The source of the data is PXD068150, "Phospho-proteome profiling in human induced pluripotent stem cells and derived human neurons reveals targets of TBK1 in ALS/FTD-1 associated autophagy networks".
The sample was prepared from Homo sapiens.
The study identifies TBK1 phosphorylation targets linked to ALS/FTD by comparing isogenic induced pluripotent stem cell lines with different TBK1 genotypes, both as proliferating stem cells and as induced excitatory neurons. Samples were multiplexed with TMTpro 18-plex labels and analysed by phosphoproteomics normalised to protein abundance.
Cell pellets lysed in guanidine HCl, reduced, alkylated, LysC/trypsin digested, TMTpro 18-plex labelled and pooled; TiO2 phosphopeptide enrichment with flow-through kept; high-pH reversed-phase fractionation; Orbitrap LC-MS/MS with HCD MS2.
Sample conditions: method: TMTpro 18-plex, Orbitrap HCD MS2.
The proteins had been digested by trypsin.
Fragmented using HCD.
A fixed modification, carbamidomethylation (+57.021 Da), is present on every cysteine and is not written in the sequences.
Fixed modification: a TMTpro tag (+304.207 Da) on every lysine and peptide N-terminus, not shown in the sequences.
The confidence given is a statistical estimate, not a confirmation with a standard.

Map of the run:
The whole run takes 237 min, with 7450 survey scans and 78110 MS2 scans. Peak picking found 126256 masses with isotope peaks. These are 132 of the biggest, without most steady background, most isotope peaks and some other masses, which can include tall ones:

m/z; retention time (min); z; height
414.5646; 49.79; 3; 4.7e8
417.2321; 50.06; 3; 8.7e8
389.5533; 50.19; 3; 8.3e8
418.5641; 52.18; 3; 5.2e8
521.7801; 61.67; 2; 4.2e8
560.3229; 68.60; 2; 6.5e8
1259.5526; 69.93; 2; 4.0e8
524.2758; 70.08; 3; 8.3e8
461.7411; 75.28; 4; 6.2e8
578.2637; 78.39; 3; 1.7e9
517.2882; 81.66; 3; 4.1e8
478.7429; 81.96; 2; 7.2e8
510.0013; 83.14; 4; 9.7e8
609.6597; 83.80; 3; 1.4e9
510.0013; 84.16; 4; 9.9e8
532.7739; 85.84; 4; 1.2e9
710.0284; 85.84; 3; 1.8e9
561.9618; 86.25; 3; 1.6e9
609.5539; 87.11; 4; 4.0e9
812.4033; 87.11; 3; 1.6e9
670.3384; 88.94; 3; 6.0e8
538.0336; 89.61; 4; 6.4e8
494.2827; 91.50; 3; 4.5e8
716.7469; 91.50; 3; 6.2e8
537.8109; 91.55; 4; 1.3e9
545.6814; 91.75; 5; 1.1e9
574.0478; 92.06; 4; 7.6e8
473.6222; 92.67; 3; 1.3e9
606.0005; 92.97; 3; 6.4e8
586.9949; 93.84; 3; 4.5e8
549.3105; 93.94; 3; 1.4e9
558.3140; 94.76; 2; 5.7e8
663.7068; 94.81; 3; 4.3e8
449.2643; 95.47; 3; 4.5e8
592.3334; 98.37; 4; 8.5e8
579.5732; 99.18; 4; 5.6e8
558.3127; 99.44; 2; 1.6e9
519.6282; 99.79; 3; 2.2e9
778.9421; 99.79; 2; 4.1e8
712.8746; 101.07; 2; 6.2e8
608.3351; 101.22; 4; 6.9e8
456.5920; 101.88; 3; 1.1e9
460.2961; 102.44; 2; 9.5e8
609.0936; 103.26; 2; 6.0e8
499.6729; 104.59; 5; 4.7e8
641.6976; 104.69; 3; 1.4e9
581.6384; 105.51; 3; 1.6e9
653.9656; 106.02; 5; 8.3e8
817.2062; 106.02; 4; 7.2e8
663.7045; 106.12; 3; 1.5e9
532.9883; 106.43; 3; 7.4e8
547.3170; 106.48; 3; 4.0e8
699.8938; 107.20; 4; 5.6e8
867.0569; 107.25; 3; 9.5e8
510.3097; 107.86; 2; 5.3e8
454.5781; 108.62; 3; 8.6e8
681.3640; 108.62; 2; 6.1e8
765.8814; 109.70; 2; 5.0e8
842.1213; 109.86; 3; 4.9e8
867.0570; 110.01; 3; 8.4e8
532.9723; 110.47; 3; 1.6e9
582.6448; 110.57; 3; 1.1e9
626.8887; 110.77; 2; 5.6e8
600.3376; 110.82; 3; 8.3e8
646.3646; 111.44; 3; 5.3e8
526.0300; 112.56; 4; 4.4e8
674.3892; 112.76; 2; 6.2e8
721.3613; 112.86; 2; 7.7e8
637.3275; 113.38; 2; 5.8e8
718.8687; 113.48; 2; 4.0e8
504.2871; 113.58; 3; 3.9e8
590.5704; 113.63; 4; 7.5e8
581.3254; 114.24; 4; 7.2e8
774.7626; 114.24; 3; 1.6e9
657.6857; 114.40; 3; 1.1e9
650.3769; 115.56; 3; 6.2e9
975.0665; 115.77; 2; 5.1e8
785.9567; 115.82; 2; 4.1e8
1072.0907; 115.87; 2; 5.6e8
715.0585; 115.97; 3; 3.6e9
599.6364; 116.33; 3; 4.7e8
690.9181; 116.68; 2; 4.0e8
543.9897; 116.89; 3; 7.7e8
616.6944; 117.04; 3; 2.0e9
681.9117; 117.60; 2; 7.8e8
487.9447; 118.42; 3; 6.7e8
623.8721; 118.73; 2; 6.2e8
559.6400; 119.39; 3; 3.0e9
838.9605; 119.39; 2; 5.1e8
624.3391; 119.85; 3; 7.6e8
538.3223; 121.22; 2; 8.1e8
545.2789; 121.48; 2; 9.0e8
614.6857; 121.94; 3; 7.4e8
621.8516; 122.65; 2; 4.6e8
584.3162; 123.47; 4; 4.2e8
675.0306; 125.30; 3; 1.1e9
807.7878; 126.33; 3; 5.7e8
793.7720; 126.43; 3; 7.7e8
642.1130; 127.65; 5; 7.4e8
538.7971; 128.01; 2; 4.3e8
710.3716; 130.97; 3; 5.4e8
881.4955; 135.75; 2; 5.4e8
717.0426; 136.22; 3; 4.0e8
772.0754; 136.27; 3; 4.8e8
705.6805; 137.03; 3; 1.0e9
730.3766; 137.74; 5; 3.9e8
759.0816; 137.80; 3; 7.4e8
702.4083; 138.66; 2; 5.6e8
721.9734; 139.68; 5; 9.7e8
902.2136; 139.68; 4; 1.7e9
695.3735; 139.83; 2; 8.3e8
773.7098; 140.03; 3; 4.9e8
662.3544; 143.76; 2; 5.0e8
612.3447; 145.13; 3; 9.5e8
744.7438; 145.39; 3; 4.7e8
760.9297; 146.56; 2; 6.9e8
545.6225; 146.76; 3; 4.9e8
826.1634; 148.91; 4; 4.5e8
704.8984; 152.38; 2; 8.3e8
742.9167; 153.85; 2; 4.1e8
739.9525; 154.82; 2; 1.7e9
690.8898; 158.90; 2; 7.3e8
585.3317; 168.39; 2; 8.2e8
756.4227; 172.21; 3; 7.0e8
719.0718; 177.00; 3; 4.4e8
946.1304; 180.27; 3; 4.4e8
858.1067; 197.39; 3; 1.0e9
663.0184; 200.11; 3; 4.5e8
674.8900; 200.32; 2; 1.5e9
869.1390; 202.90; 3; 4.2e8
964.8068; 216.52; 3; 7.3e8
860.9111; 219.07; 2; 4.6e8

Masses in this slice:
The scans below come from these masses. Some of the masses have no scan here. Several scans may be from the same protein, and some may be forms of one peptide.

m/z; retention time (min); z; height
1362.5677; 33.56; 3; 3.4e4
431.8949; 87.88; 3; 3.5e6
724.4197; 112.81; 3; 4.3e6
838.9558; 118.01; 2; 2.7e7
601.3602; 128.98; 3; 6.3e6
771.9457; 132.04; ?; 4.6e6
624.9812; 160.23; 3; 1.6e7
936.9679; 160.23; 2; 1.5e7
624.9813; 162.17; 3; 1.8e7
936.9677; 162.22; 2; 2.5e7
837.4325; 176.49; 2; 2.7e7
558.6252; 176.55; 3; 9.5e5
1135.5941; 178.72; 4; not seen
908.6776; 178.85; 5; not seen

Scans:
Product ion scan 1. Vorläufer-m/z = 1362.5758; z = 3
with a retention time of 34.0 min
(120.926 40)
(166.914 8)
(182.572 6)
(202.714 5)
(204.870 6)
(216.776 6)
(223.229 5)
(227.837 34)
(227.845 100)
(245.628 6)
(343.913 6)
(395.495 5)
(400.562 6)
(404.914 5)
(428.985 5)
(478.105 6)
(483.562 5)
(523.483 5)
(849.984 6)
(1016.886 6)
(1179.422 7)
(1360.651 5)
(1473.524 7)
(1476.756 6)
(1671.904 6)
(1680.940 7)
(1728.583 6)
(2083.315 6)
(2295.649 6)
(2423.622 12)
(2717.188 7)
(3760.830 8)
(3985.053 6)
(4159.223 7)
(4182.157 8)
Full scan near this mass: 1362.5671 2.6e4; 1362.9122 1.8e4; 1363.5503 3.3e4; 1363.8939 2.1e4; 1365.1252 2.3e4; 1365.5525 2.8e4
Best match: no confident match

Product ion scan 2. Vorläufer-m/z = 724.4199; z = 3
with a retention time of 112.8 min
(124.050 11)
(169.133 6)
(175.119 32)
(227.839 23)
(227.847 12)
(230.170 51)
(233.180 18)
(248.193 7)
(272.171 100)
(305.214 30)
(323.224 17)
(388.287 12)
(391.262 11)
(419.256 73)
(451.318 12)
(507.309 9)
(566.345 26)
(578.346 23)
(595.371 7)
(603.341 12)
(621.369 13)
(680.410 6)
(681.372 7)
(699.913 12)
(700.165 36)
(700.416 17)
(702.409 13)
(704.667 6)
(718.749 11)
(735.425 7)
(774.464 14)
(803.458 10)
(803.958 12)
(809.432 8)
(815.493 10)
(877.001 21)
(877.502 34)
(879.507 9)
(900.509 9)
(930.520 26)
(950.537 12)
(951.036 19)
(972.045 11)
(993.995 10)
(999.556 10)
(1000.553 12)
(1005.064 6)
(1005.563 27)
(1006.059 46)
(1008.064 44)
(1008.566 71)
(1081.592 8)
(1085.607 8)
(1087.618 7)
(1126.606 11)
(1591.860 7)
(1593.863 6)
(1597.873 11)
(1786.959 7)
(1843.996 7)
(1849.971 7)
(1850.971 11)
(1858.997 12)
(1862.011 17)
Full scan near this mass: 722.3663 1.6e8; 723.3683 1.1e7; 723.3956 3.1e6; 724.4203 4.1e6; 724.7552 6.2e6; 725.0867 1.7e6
Best match: NPSVIDKQDKD
Match probability: 0.99
From: Complex I assembly factor TIMMDC1, mitochondrial (TIMMDC1, Q9NPL8)
Explained peaks: 566.345 [y2] | 681.372 [y3] | 809.432 [y4] | 621.369 [y5^2] | 735.425 [y7^2] | 877.001 [y10^2] | 419.256 [b1] | 603.341 [b3] | 702.409 [b4] | 815.493 [b5] | 930.520 [b6] | 803.458 [b9^2] | 391.262 [a1] | 718.749 [prec-NH3^3] | 305.214 [whole tag] | 803.958 [b9^2 iso1] | 877.502 [y10^2 iso1]

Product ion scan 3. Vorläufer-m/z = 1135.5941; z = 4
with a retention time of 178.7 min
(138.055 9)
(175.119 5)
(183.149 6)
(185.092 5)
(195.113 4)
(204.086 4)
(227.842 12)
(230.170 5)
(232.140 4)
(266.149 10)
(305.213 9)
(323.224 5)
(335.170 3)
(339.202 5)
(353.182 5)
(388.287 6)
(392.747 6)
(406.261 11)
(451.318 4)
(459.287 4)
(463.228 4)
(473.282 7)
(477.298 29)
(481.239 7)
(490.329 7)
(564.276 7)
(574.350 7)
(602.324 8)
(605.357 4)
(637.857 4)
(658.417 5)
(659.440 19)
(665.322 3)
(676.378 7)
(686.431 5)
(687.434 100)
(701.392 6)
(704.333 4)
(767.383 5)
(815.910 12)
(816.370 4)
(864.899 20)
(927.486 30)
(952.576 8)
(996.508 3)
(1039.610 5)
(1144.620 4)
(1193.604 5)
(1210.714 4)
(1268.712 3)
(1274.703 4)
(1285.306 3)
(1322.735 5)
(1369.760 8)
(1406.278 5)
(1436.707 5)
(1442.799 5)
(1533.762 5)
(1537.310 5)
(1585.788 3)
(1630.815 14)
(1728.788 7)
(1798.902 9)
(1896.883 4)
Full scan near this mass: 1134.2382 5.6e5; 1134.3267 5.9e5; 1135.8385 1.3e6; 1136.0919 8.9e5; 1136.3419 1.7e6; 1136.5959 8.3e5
Best match: TAPLPPASQTTPLQM(ox)ALN(deam)GKPAPPPQSQS(ph)PEVEQLGR
Match probability: 0.85
From: Nuclear pore complex protein Nup98-Nup96 (NUP98, P52948)
Explained peaks: 175.119 [y1] | 232.140 [y2] | 473.282 [y4] | 602.324 [y5] | 701.392 [y6] | 927.486 [y8] | 816.370 [y14^2] | 1728.788 [y15] | 864.899 [y15^2] | 1896.883 [y17] | 1193.604 [y19^2] | 1585.788 [y26^2] | 406.261 [b1] | 477.298 [b2] | 574.350 [b3] | 687.434 [b4] | 952.576 [b7] | 1039.610 [b8] | 1268.712 [b10] | 1369.760 [b11] | 1406.278 [b22^2] | 996.508 [y9-H3PO4] | 1436.707 [y13-H3PO4] | 1533.762 [y14-H3PO4] | 767.383 [y14-H3PO4^2] | 1630.815 [y15-H3PO4] | 815.910 [y15-H3PO4^2] | 1798.902 [y17-H3PO4] | 1144.620 [y19-H3PO4^2] | 459.287 [b2-H2O] | 659.440 [a4] | 195.113 [internal-PP] | 266.149 [internal-PPA] | 339.202 [internal-PLQ] | 353.182 [internal-PPAS] | 481.239 [internal-PPASQ] | 490.329 [internal-GK] | 605.357 [internal-N(deam)GK] | 658.417 [internal-GKPA] | 305.213 [whole tag]

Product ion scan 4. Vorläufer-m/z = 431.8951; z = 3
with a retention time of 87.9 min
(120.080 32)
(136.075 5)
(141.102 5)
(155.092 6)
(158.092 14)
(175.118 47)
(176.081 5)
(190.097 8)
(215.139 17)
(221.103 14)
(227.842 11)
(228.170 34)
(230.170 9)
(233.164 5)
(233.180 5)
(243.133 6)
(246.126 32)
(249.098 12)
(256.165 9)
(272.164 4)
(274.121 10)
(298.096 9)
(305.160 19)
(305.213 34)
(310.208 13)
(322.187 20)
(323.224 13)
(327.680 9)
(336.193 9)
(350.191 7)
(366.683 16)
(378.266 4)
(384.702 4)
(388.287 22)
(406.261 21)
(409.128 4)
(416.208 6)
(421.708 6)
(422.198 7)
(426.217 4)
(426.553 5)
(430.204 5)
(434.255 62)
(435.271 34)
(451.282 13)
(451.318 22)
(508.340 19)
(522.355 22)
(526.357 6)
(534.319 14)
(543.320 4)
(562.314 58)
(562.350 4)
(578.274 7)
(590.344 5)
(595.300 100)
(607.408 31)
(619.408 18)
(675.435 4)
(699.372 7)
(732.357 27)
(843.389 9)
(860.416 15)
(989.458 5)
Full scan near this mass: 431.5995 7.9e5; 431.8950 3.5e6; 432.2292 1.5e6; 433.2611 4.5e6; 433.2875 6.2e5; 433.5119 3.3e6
Best match: EQHCLFR
Match probability: 0.99
From: Kinesin-like protein KIF1C (KIF1C, O43896)
Explained peaks: 175.118 [y1] | 322.187 [y2] | 435.271 [y3] | 595.300 [y4] | 732.357 [y5] | 366.683 [y5^2] | 860.416 [y6] | 434.255 [b1] | 562.314 [b2] | 699.372 [b3] | 350.191 [b3^2] | 430.204 [b4^2] | 158.092 [y1-NH3] | 305.160 [y2-NH3] | 578.274 [y4-NH3] | 843.389 [y6-NH3] | 422.198 [y6-NH3^2] | 406.261 [a1] | 534.319 [a2] | 426.217 [prec-NH3^3] | 246.126 [internal-CL-CO] | 274.121 [internal-CL] | 298.096 [internal-HC] | 120.080 [F immonium] | 305.213 [whole tag] | 426.553 [prec-NH3^3 iso1]

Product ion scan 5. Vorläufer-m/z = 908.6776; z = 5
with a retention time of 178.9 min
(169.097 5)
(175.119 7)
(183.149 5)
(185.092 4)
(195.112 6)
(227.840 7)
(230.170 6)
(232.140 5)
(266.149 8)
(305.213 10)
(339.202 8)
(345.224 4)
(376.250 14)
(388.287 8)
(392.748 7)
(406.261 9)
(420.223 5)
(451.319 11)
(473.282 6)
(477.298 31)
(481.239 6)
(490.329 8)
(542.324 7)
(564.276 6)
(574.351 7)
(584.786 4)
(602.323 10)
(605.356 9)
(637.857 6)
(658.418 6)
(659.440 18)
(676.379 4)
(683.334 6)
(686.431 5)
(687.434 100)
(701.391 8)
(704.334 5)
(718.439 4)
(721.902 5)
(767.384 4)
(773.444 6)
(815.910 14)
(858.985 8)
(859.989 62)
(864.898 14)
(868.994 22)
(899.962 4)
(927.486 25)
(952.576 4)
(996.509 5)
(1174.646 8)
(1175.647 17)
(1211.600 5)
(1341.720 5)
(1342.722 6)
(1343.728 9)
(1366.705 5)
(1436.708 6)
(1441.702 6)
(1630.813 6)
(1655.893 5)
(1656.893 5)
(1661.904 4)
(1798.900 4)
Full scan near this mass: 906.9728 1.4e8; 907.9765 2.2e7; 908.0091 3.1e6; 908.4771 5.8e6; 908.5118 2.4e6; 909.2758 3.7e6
Best match: TAPLPPASQTTPLQM(ox)ALNGKPAPPPQSQS(ph)PEVEQLGR isolated at M+1
Match probability: 0.75
Other candidates: TAPLPPASQTTPLQM(ox)ALN(deam)GKPAPPPQSQS(ph)PEVEQLGR 0.15
From: Nuclear pore complex protein Nup98-Nup96 (NUP98, P52948)
Explained peaks under the best match: 175.119 [y1] | 232.140 [y2] | 345.224 [y3] | 473.282 [y4] | 602.323 [y5] | 701.391 [y6] | 927.486 [y8] | 864.898 [y15^2] | 406.261 [b1] | 477.298 [b2] | 574.351 [b3] | 687.434 [b4] | 952.576 [b7] | 996.509 [y9-H3PO4] | 1211.600 [y11-H3PO4] | 1436.708 [y13-H3PO4] | 767.384 [y14-H3PO4^2] | 1630.813 [y15-H3PO4] | 815.910 [y15-H3PO4^2] | 1798.900 [y17-H3PO4] | 899.962 [y17-H3PO4^2] | 659.440 [a4] | 169.097 [internal-AP] | 195.112 [internal-PP] | 266.149 [internal-PPA] | 339.202 [internal-PLQ] | 420.223 [internal-PPPQ] | 481.239 [internal-PPASQ] | 490.329 [internal-GK] | 658.418 [internal-GKPA] | 305.213 [whole tag]

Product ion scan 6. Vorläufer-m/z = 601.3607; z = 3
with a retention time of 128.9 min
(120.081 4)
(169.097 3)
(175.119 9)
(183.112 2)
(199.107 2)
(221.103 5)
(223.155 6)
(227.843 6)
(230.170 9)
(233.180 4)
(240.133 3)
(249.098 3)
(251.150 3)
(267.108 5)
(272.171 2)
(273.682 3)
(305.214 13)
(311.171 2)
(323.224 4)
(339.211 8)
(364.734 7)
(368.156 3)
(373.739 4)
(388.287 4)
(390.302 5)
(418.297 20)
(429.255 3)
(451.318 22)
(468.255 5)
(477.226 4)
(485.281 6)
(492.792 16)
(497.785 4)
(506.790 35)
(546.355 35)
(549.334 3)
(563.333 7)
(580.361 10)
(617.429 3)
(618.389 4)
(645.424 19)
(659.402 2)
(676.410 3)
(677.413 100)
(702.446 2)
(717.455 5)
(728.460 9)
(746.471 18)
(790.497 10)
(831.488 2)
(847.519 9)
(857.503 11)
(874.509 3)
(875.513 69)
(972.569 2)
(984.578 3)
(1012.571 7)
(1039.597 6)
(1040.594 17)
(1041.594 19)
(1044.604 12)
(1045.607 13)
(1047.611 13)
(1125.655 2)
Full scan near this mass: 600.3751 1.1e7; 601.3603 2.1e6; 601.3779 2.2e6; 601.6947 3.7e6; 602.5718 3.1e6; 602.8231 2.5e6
Best match: LQVTEHLPEK
Match probability: 0.99
From: Complex I assembly factor TIMMDC1, mitochondrial (TIMMDC1, Q9NPL8)
Explained peaks: 451.318 [y1] | 580.361 [y2] | 677.413 [y3] | 339.211 [y3^2] | 790.497 [y4] | 418.297 [b1] | 546.355 [b2] | 645.424 [b3] | 746.471 [b4] | 875.513 [b5] | 1012.571 [b6] | 506.790 [b6^2] | 1125.655 [b7] | 563.333 [b7^2] | 659.402 [y3-H2O] | 728.460 [b4-H2O] | 857.503 [b5-H2O] | 497.785 [b6-H2O^2] | 390.302 [a1] | 617.429 [a3] | 847.519 [a5] | 984.578 [a6] | 223.155 [internal-HL-CO] | 249.098 [internal-EH-H2O] | 251.150 [internal-HL] | 267.108 [internal-EH] | 368.156 [internal-TEH] | 305.214 [whole tag]

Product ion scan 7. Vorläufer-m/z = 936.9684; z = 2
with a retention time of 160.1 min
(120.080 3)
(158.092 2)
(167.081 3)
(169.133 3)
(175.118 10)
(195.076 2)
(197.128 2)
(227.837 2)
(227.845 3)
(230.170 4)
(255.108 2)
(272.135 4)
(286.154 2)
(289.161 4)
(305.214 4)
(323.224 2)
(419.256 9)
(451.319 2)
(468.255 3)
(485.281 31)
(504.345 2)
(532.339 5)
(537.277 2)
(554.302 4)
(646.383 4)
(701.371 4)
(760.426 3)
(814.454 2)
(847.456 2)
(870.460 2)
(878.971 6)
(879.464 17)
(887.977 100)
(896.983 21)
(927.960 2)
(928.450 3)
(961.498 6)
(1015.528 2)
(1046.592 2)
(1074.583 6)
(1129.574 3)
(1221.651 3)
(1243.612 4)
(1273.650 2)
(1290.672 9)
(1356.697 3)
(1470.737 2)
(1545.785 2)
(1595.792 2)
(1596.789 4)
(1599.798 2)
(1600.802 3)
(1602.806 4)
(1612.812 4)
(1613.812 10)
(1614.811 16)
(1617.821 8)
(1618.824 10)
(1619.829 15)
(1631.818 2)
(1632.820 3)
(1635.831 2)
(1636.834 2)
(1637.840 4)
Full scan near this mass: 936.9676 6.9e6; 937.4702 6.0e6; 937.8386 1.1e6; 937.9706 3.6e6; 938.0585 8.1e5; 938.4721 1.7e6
Best match: NLNNSNLFS(ph)PVNR
Match probability: 0.99
From: Nuclear pore complex protein Nup98-Nup96 (NUP98, P52948)
Explained peaks: 175.118 [y1] | 289.161 [y2] | 485.281 [y4] | 419.256 [b1] | 532.339 [b2] | 646.383 [b3] | 760.426 [b4] | 847.456 [b5] | 961.498 [b6] | 1074.583 [b7] | 1221.651 [b8] | 158.092 [y1-NH3] | 272.135 [y2-NH3] | 468.255 [y4-NH3] | 554.302 [y5-H3PO4] | 701.371 [y6-H3PO4] | 814.454 [y7-H3PO4] | 1015.528 [y9-H3PO4] | 1129.574 [y10-H3PO4] | 1243.612 [y11-H3PO4] | 1356.697 [y12-H3PO4] | 1290.672 [b9-H3PO4] | 504.345 [a2] | 1046.592 [a7] | 887.977 [prec-H3PO4^2] | 927.960 [prec-H2O^2] | 928.450 [prec-NH3^2] | 169.133 [internal-PV-CO] | 197.128 [internal-PV] | 120.080 [F immonium] | 305.214 [whole tag]

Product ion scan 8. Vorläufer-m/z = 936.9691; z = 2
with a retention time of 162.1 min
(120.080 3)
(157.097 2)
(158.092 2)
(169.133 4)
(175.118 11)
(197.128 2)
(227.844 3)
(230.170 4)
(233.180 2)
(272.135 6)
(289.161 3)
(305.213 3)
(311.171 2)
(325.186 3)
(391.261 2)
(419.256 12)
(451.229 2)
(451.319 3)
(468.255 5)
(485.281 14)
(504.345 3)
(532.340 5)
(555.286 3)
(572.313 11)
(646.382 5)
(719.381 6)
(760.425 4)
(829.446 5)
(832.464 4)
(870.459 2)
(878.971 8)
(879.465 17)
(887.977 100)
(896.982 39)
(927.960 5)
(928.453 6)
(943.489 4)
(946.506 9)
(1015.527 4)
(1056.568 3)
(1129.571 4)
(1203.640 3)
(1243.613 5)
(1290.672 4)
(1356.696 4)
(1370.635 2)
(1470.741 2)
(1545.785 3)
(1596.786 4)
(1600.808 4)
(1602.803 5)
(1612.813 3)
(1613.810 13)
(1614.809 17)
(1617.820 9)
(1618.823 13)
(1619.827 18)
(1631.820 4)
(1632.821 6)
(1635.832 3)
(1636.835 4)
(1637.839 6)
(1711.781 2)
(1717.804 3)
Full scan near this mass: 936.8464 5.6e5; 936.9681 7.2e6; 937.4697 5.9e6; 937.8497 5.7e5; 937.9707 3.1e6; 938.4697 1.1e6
The same precursor as scan 7, but 2 min later. A modification may sit on another residue here, which would move the fragments between the two sites. Shared peaks include scan 7's b1, b2, b3, b4, y1, y2 and y4.
Best match: NLNNS(ph)NLFSPVNR
Match probability: 0.99
From: Nuclear pore complex protein Nup98-Nup96 (NUP98, P52948)
Explained peaks: 175.118 [y1] | 289.161 [y2] | 485.281 [y4] | 572.313 [y5] | 719.381 [y6] | 832.464 [y7] | 946.506 [y8] | 419.256 [b1] | 532.340 [b2] | 646.382 [b3] | 760.425 [b4] | 158.092 [y1-NH3] | 272.135 [y2-NH3] | 468.255 [y4-NH3] | 555.286 [y5-NH3] | 1015.527 [y9-H3PO4] | 1129.571 [y10-H3PO4] | 1243.613 [y11-H3PO4] | 1356.696 [y12-H3PO4] | 829.446 [b5-H3PO4] | 943.489 [b6-H3PO4] | 1056.568 [b7-H3PO4] | 1203.640 [b8-H3PO4] | 1290.672 [b9-H3PO4] | 1370.635 [b9-H2O] | 391.261 [a1] | 504.345 [a2] | 887.977 [prec-H3PO4^2] | 927.960 [prec-H2O^2] | 928.453 [prec-NH3^2] | 169.133 [internal-PV-CO] | 197.128 [internal-PV] | 311.171 [internal-PVN] | 120.080 [F immonium] | 305.213 [whole tag]

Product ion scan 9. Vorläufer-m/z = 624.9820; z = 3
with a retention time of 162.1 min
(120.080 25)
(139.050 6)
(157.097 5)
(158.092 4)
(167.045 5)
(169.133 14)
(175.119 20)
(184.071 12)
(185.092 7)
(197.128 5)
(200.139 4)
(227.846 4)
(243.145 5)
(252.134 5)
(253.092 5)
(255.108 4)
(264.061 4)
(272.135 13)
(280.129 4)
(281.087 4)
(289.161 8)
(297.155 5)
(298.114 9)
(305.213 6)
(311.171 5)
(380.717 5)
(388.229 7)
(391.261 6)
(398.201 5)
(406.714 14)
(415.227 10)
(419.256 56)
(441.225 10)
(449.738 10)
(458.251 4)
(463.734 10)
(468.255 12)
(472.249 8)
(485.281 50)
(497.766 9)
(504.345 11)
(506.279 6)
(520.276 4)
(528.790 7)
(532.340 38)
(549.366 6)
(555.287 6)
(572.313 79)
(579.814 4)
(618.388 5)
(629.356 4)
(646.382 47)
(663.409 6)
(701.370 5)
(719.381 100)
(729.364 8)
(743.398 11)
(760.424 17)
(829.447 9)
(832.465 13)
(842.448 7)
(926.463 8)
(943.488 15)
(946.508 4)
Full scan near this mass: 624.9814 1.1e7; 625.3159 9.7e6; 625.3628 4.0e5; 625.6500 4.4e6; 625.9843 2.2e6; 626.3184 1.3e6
Same neutral mass as scan 8, at another charge and at about the same time. Shared peaks include that scan's b4, y1, y2, y4, y5, y6, y7 and y8.
Best match: NLNNS(ph)NLFSPVNR
Match probability: 0.99
From: Nuclear pore complex protein Nup98-Nup96 (NUP98, P52948)
Explained peaks: 175.119 [y1] | 289.161 [y2] | 388.229 [y3] | 485.281 [y4] | 243.145 [y4^2] | 572.313 [y5] | 719.381 [y6] | 832.465 [y7] | 946.508 [y8] | 419.256 [b1] | 532.340 [b2] | 646.382 [b3] | 760.424 [b4] | 158.092 [y1-NH3] | 272.135 [y2-NH3] | 468.255 [y4-NH3] | 555.287 [y5-NH3] | 701.370 [y6-H2O] | 629.356 [b3-NH3] | 743.398 [b4-NH3] | 829.447 [b5-H3PO4] | 943.488 [b6-H3PO4] | 391.261 [a1] | 504.345 [a2] | 618.388 [a3] | 157.097 [internal-SP-CO] | 169.133 [internal-PV-CO] | 185.092 [internal-SP] | 197.128 [internal-PV] | 311.171 [internal-PVN] | 398.201 [internal-SPVN] | 120.080 [F immonium] | 305.213 [whole tag]

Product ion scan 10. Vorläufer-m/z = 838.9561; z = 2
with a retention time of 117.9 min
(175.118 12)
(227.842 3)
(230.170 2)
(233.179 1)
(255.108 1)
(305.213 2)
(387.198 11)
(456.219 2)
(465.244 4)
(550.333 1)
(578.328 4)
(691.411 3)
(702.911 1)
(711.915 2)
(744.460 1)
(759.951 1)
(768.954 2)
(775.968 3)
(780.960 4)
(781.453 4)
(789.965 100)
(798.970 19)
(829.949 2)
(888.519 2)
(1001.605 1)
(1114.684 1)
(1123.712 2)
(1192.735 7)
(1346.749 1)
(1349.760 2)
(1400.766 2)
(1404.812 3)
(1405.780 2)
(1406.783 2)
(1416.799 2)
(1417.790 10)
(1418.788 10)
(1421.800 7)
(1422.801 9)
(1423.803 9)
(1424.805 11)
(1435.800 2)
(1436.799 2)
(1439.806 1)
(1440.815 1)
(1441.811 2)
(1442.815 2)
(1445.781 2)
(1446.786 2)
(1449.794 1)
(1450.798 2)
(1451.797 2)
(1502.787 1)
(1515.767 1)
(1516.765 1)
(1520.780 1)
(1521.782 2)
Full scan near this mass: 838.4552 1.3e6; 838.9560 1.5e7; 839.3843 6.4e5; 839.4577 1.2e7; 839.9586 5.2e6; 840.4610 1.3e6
Best match: CLIKS(ph)PDR
Match probability: 0.99
From: Nuclear pore complex protein Nup98-Nup96 (NUP98, P52948)
Explained peaks: 175.118 [y1] | 387.198 [y3] | 465.244 [b1] | 578.328 [b2] | 691.411 [b3] | 1123.712 [b4] | 1502.787 [b7] | 456.219 [y4-H3PO4] | 888.519 [y5-H3PO4] | 1001.605 [y6-H3PO4] | 1114.684 [y7-H3PO4] | 1192.735 [b5-H3PO4] | 1404.812 [b7-H3PO4] | 702.911 [b7-H3PO4^2] | 550.333 [a2] | 789.965 [prec-H3PO4^2] | 829.949 [prec-H2O^2] | 305.213 [whole tag]

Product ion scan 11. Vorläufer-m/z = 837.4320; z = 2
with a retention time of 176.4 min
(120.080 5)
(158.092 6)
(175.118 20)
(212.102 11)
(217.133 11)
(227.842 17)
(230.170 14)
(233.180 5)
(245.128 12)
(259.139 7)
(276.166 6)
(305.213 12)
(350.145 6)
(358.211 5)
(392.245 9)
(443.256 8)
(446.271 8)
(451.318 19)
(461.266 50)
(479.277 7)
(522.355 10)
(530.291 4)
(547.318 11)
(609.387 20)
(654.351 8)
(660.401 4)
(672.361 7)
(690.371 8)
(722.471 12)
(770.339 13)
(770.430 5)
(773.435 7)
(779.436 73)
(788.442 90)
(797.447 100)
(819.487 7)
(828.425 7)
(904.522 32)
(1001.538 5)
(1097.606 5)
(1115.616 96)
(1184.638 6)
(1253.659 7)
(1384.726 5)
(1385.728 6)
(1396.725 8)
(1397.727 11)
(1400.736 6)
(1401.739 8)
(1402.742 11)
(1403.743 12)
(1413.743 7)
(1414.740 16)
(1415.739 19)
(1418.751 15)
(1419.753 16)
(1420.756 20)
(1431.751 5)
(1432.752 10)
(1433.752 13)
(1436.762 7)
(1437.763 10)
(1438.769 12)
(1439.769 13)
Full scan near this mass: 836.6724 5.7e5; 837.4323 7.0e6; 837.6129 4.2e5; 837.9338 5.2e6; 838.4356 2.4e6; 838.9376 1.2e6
Best match: SS(ph)PNPFITGLTR
Match probability: 0.99
From: Synaptojanin-1 (SYNJ1, O43426)
Explained peaks: 175.118 [y1] | 276.166 [y2] | 446.271 [y4] | 547.318 [y5] | 660.401 [y6] | 904.522 [y8] | 1115.616 [y10] | 392.245 [b1] | 770.339 [b4] | 158.092 [y1-NH3] | 259.139 [y2-NH3] | 530.291 [y5-NH3] | 1001.538 [y9-NH3] | 1097.606 [y10-H2O] | 1184.638 [y11-H3PO4] | 461.266 [b2-H3PO4] | 672.361 [b4-H3PO4] | 788.442 [prec-H3PO4^2] | 828.425 [prec-H2O^2] | 358.211 [internal-PFI] | 120.080 [F immonium] | 305.213 [whole tag]

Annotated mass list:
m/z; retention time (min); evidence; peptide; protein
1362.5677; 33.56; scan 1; not assigned; -
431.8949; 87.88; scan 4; EQHCLFR; KIF1C
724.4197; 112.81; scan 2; NPSVIDKQDKD; TIMMDC1
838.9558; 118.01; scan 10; CLIKS(ph)PDR; NUP98
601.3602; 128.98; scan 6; LQVTEHLPEK; TIMMDC1
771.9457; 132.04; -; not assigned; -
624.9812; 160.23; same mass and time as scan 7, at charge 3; NLNNSNLFS(ph)PVNR; NUP98
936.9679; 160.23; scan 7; NLNNSNLFS(ph)PVNR; NUP98
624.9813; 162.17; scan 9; NLNNS(ph)NLFSPVNR; NUP98
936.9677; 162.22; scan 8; NLNNS(ph)NLFSPVNR; NUP98
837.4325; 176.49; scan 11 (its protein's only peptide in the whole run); SS(ph)PNPFITGLTR; SYNJ1 (rests on one peptide)
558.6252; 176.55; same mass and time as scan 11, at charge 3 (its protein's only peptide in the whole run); SS(ph)PNPFITGLTR; SYNJ1 (rests on one peptide)
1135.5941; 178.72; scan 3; TAPLPPASQTTPLQM(ox)ALN(deam)GKPAPPPQSQS(ph)PEVEQLGR; NUP98
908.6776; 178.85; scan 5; TAPLPPASQTTPLQM(ox)ALNGKPAPPPQSQS(ph)PEVEQLGR isolated at M+1 (uncertain); NUP98

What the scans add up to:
- Scans 2 and 6: 2 peptides of Complex I assembly factor TIMMDC1, mitochondrial (TIMMDC1, Q9NPL8). These scans cover residues 240-249 and 275-285 of its 285 residues.
- Scans 3, 5, 7, 8, 9 and 10: 3 peptides of Nuclear pore complex protein Nup98-Nup96 (NUP98, P52948). These scans cover residues 604-616, 835-842 and 906-942 of its 1817 residues.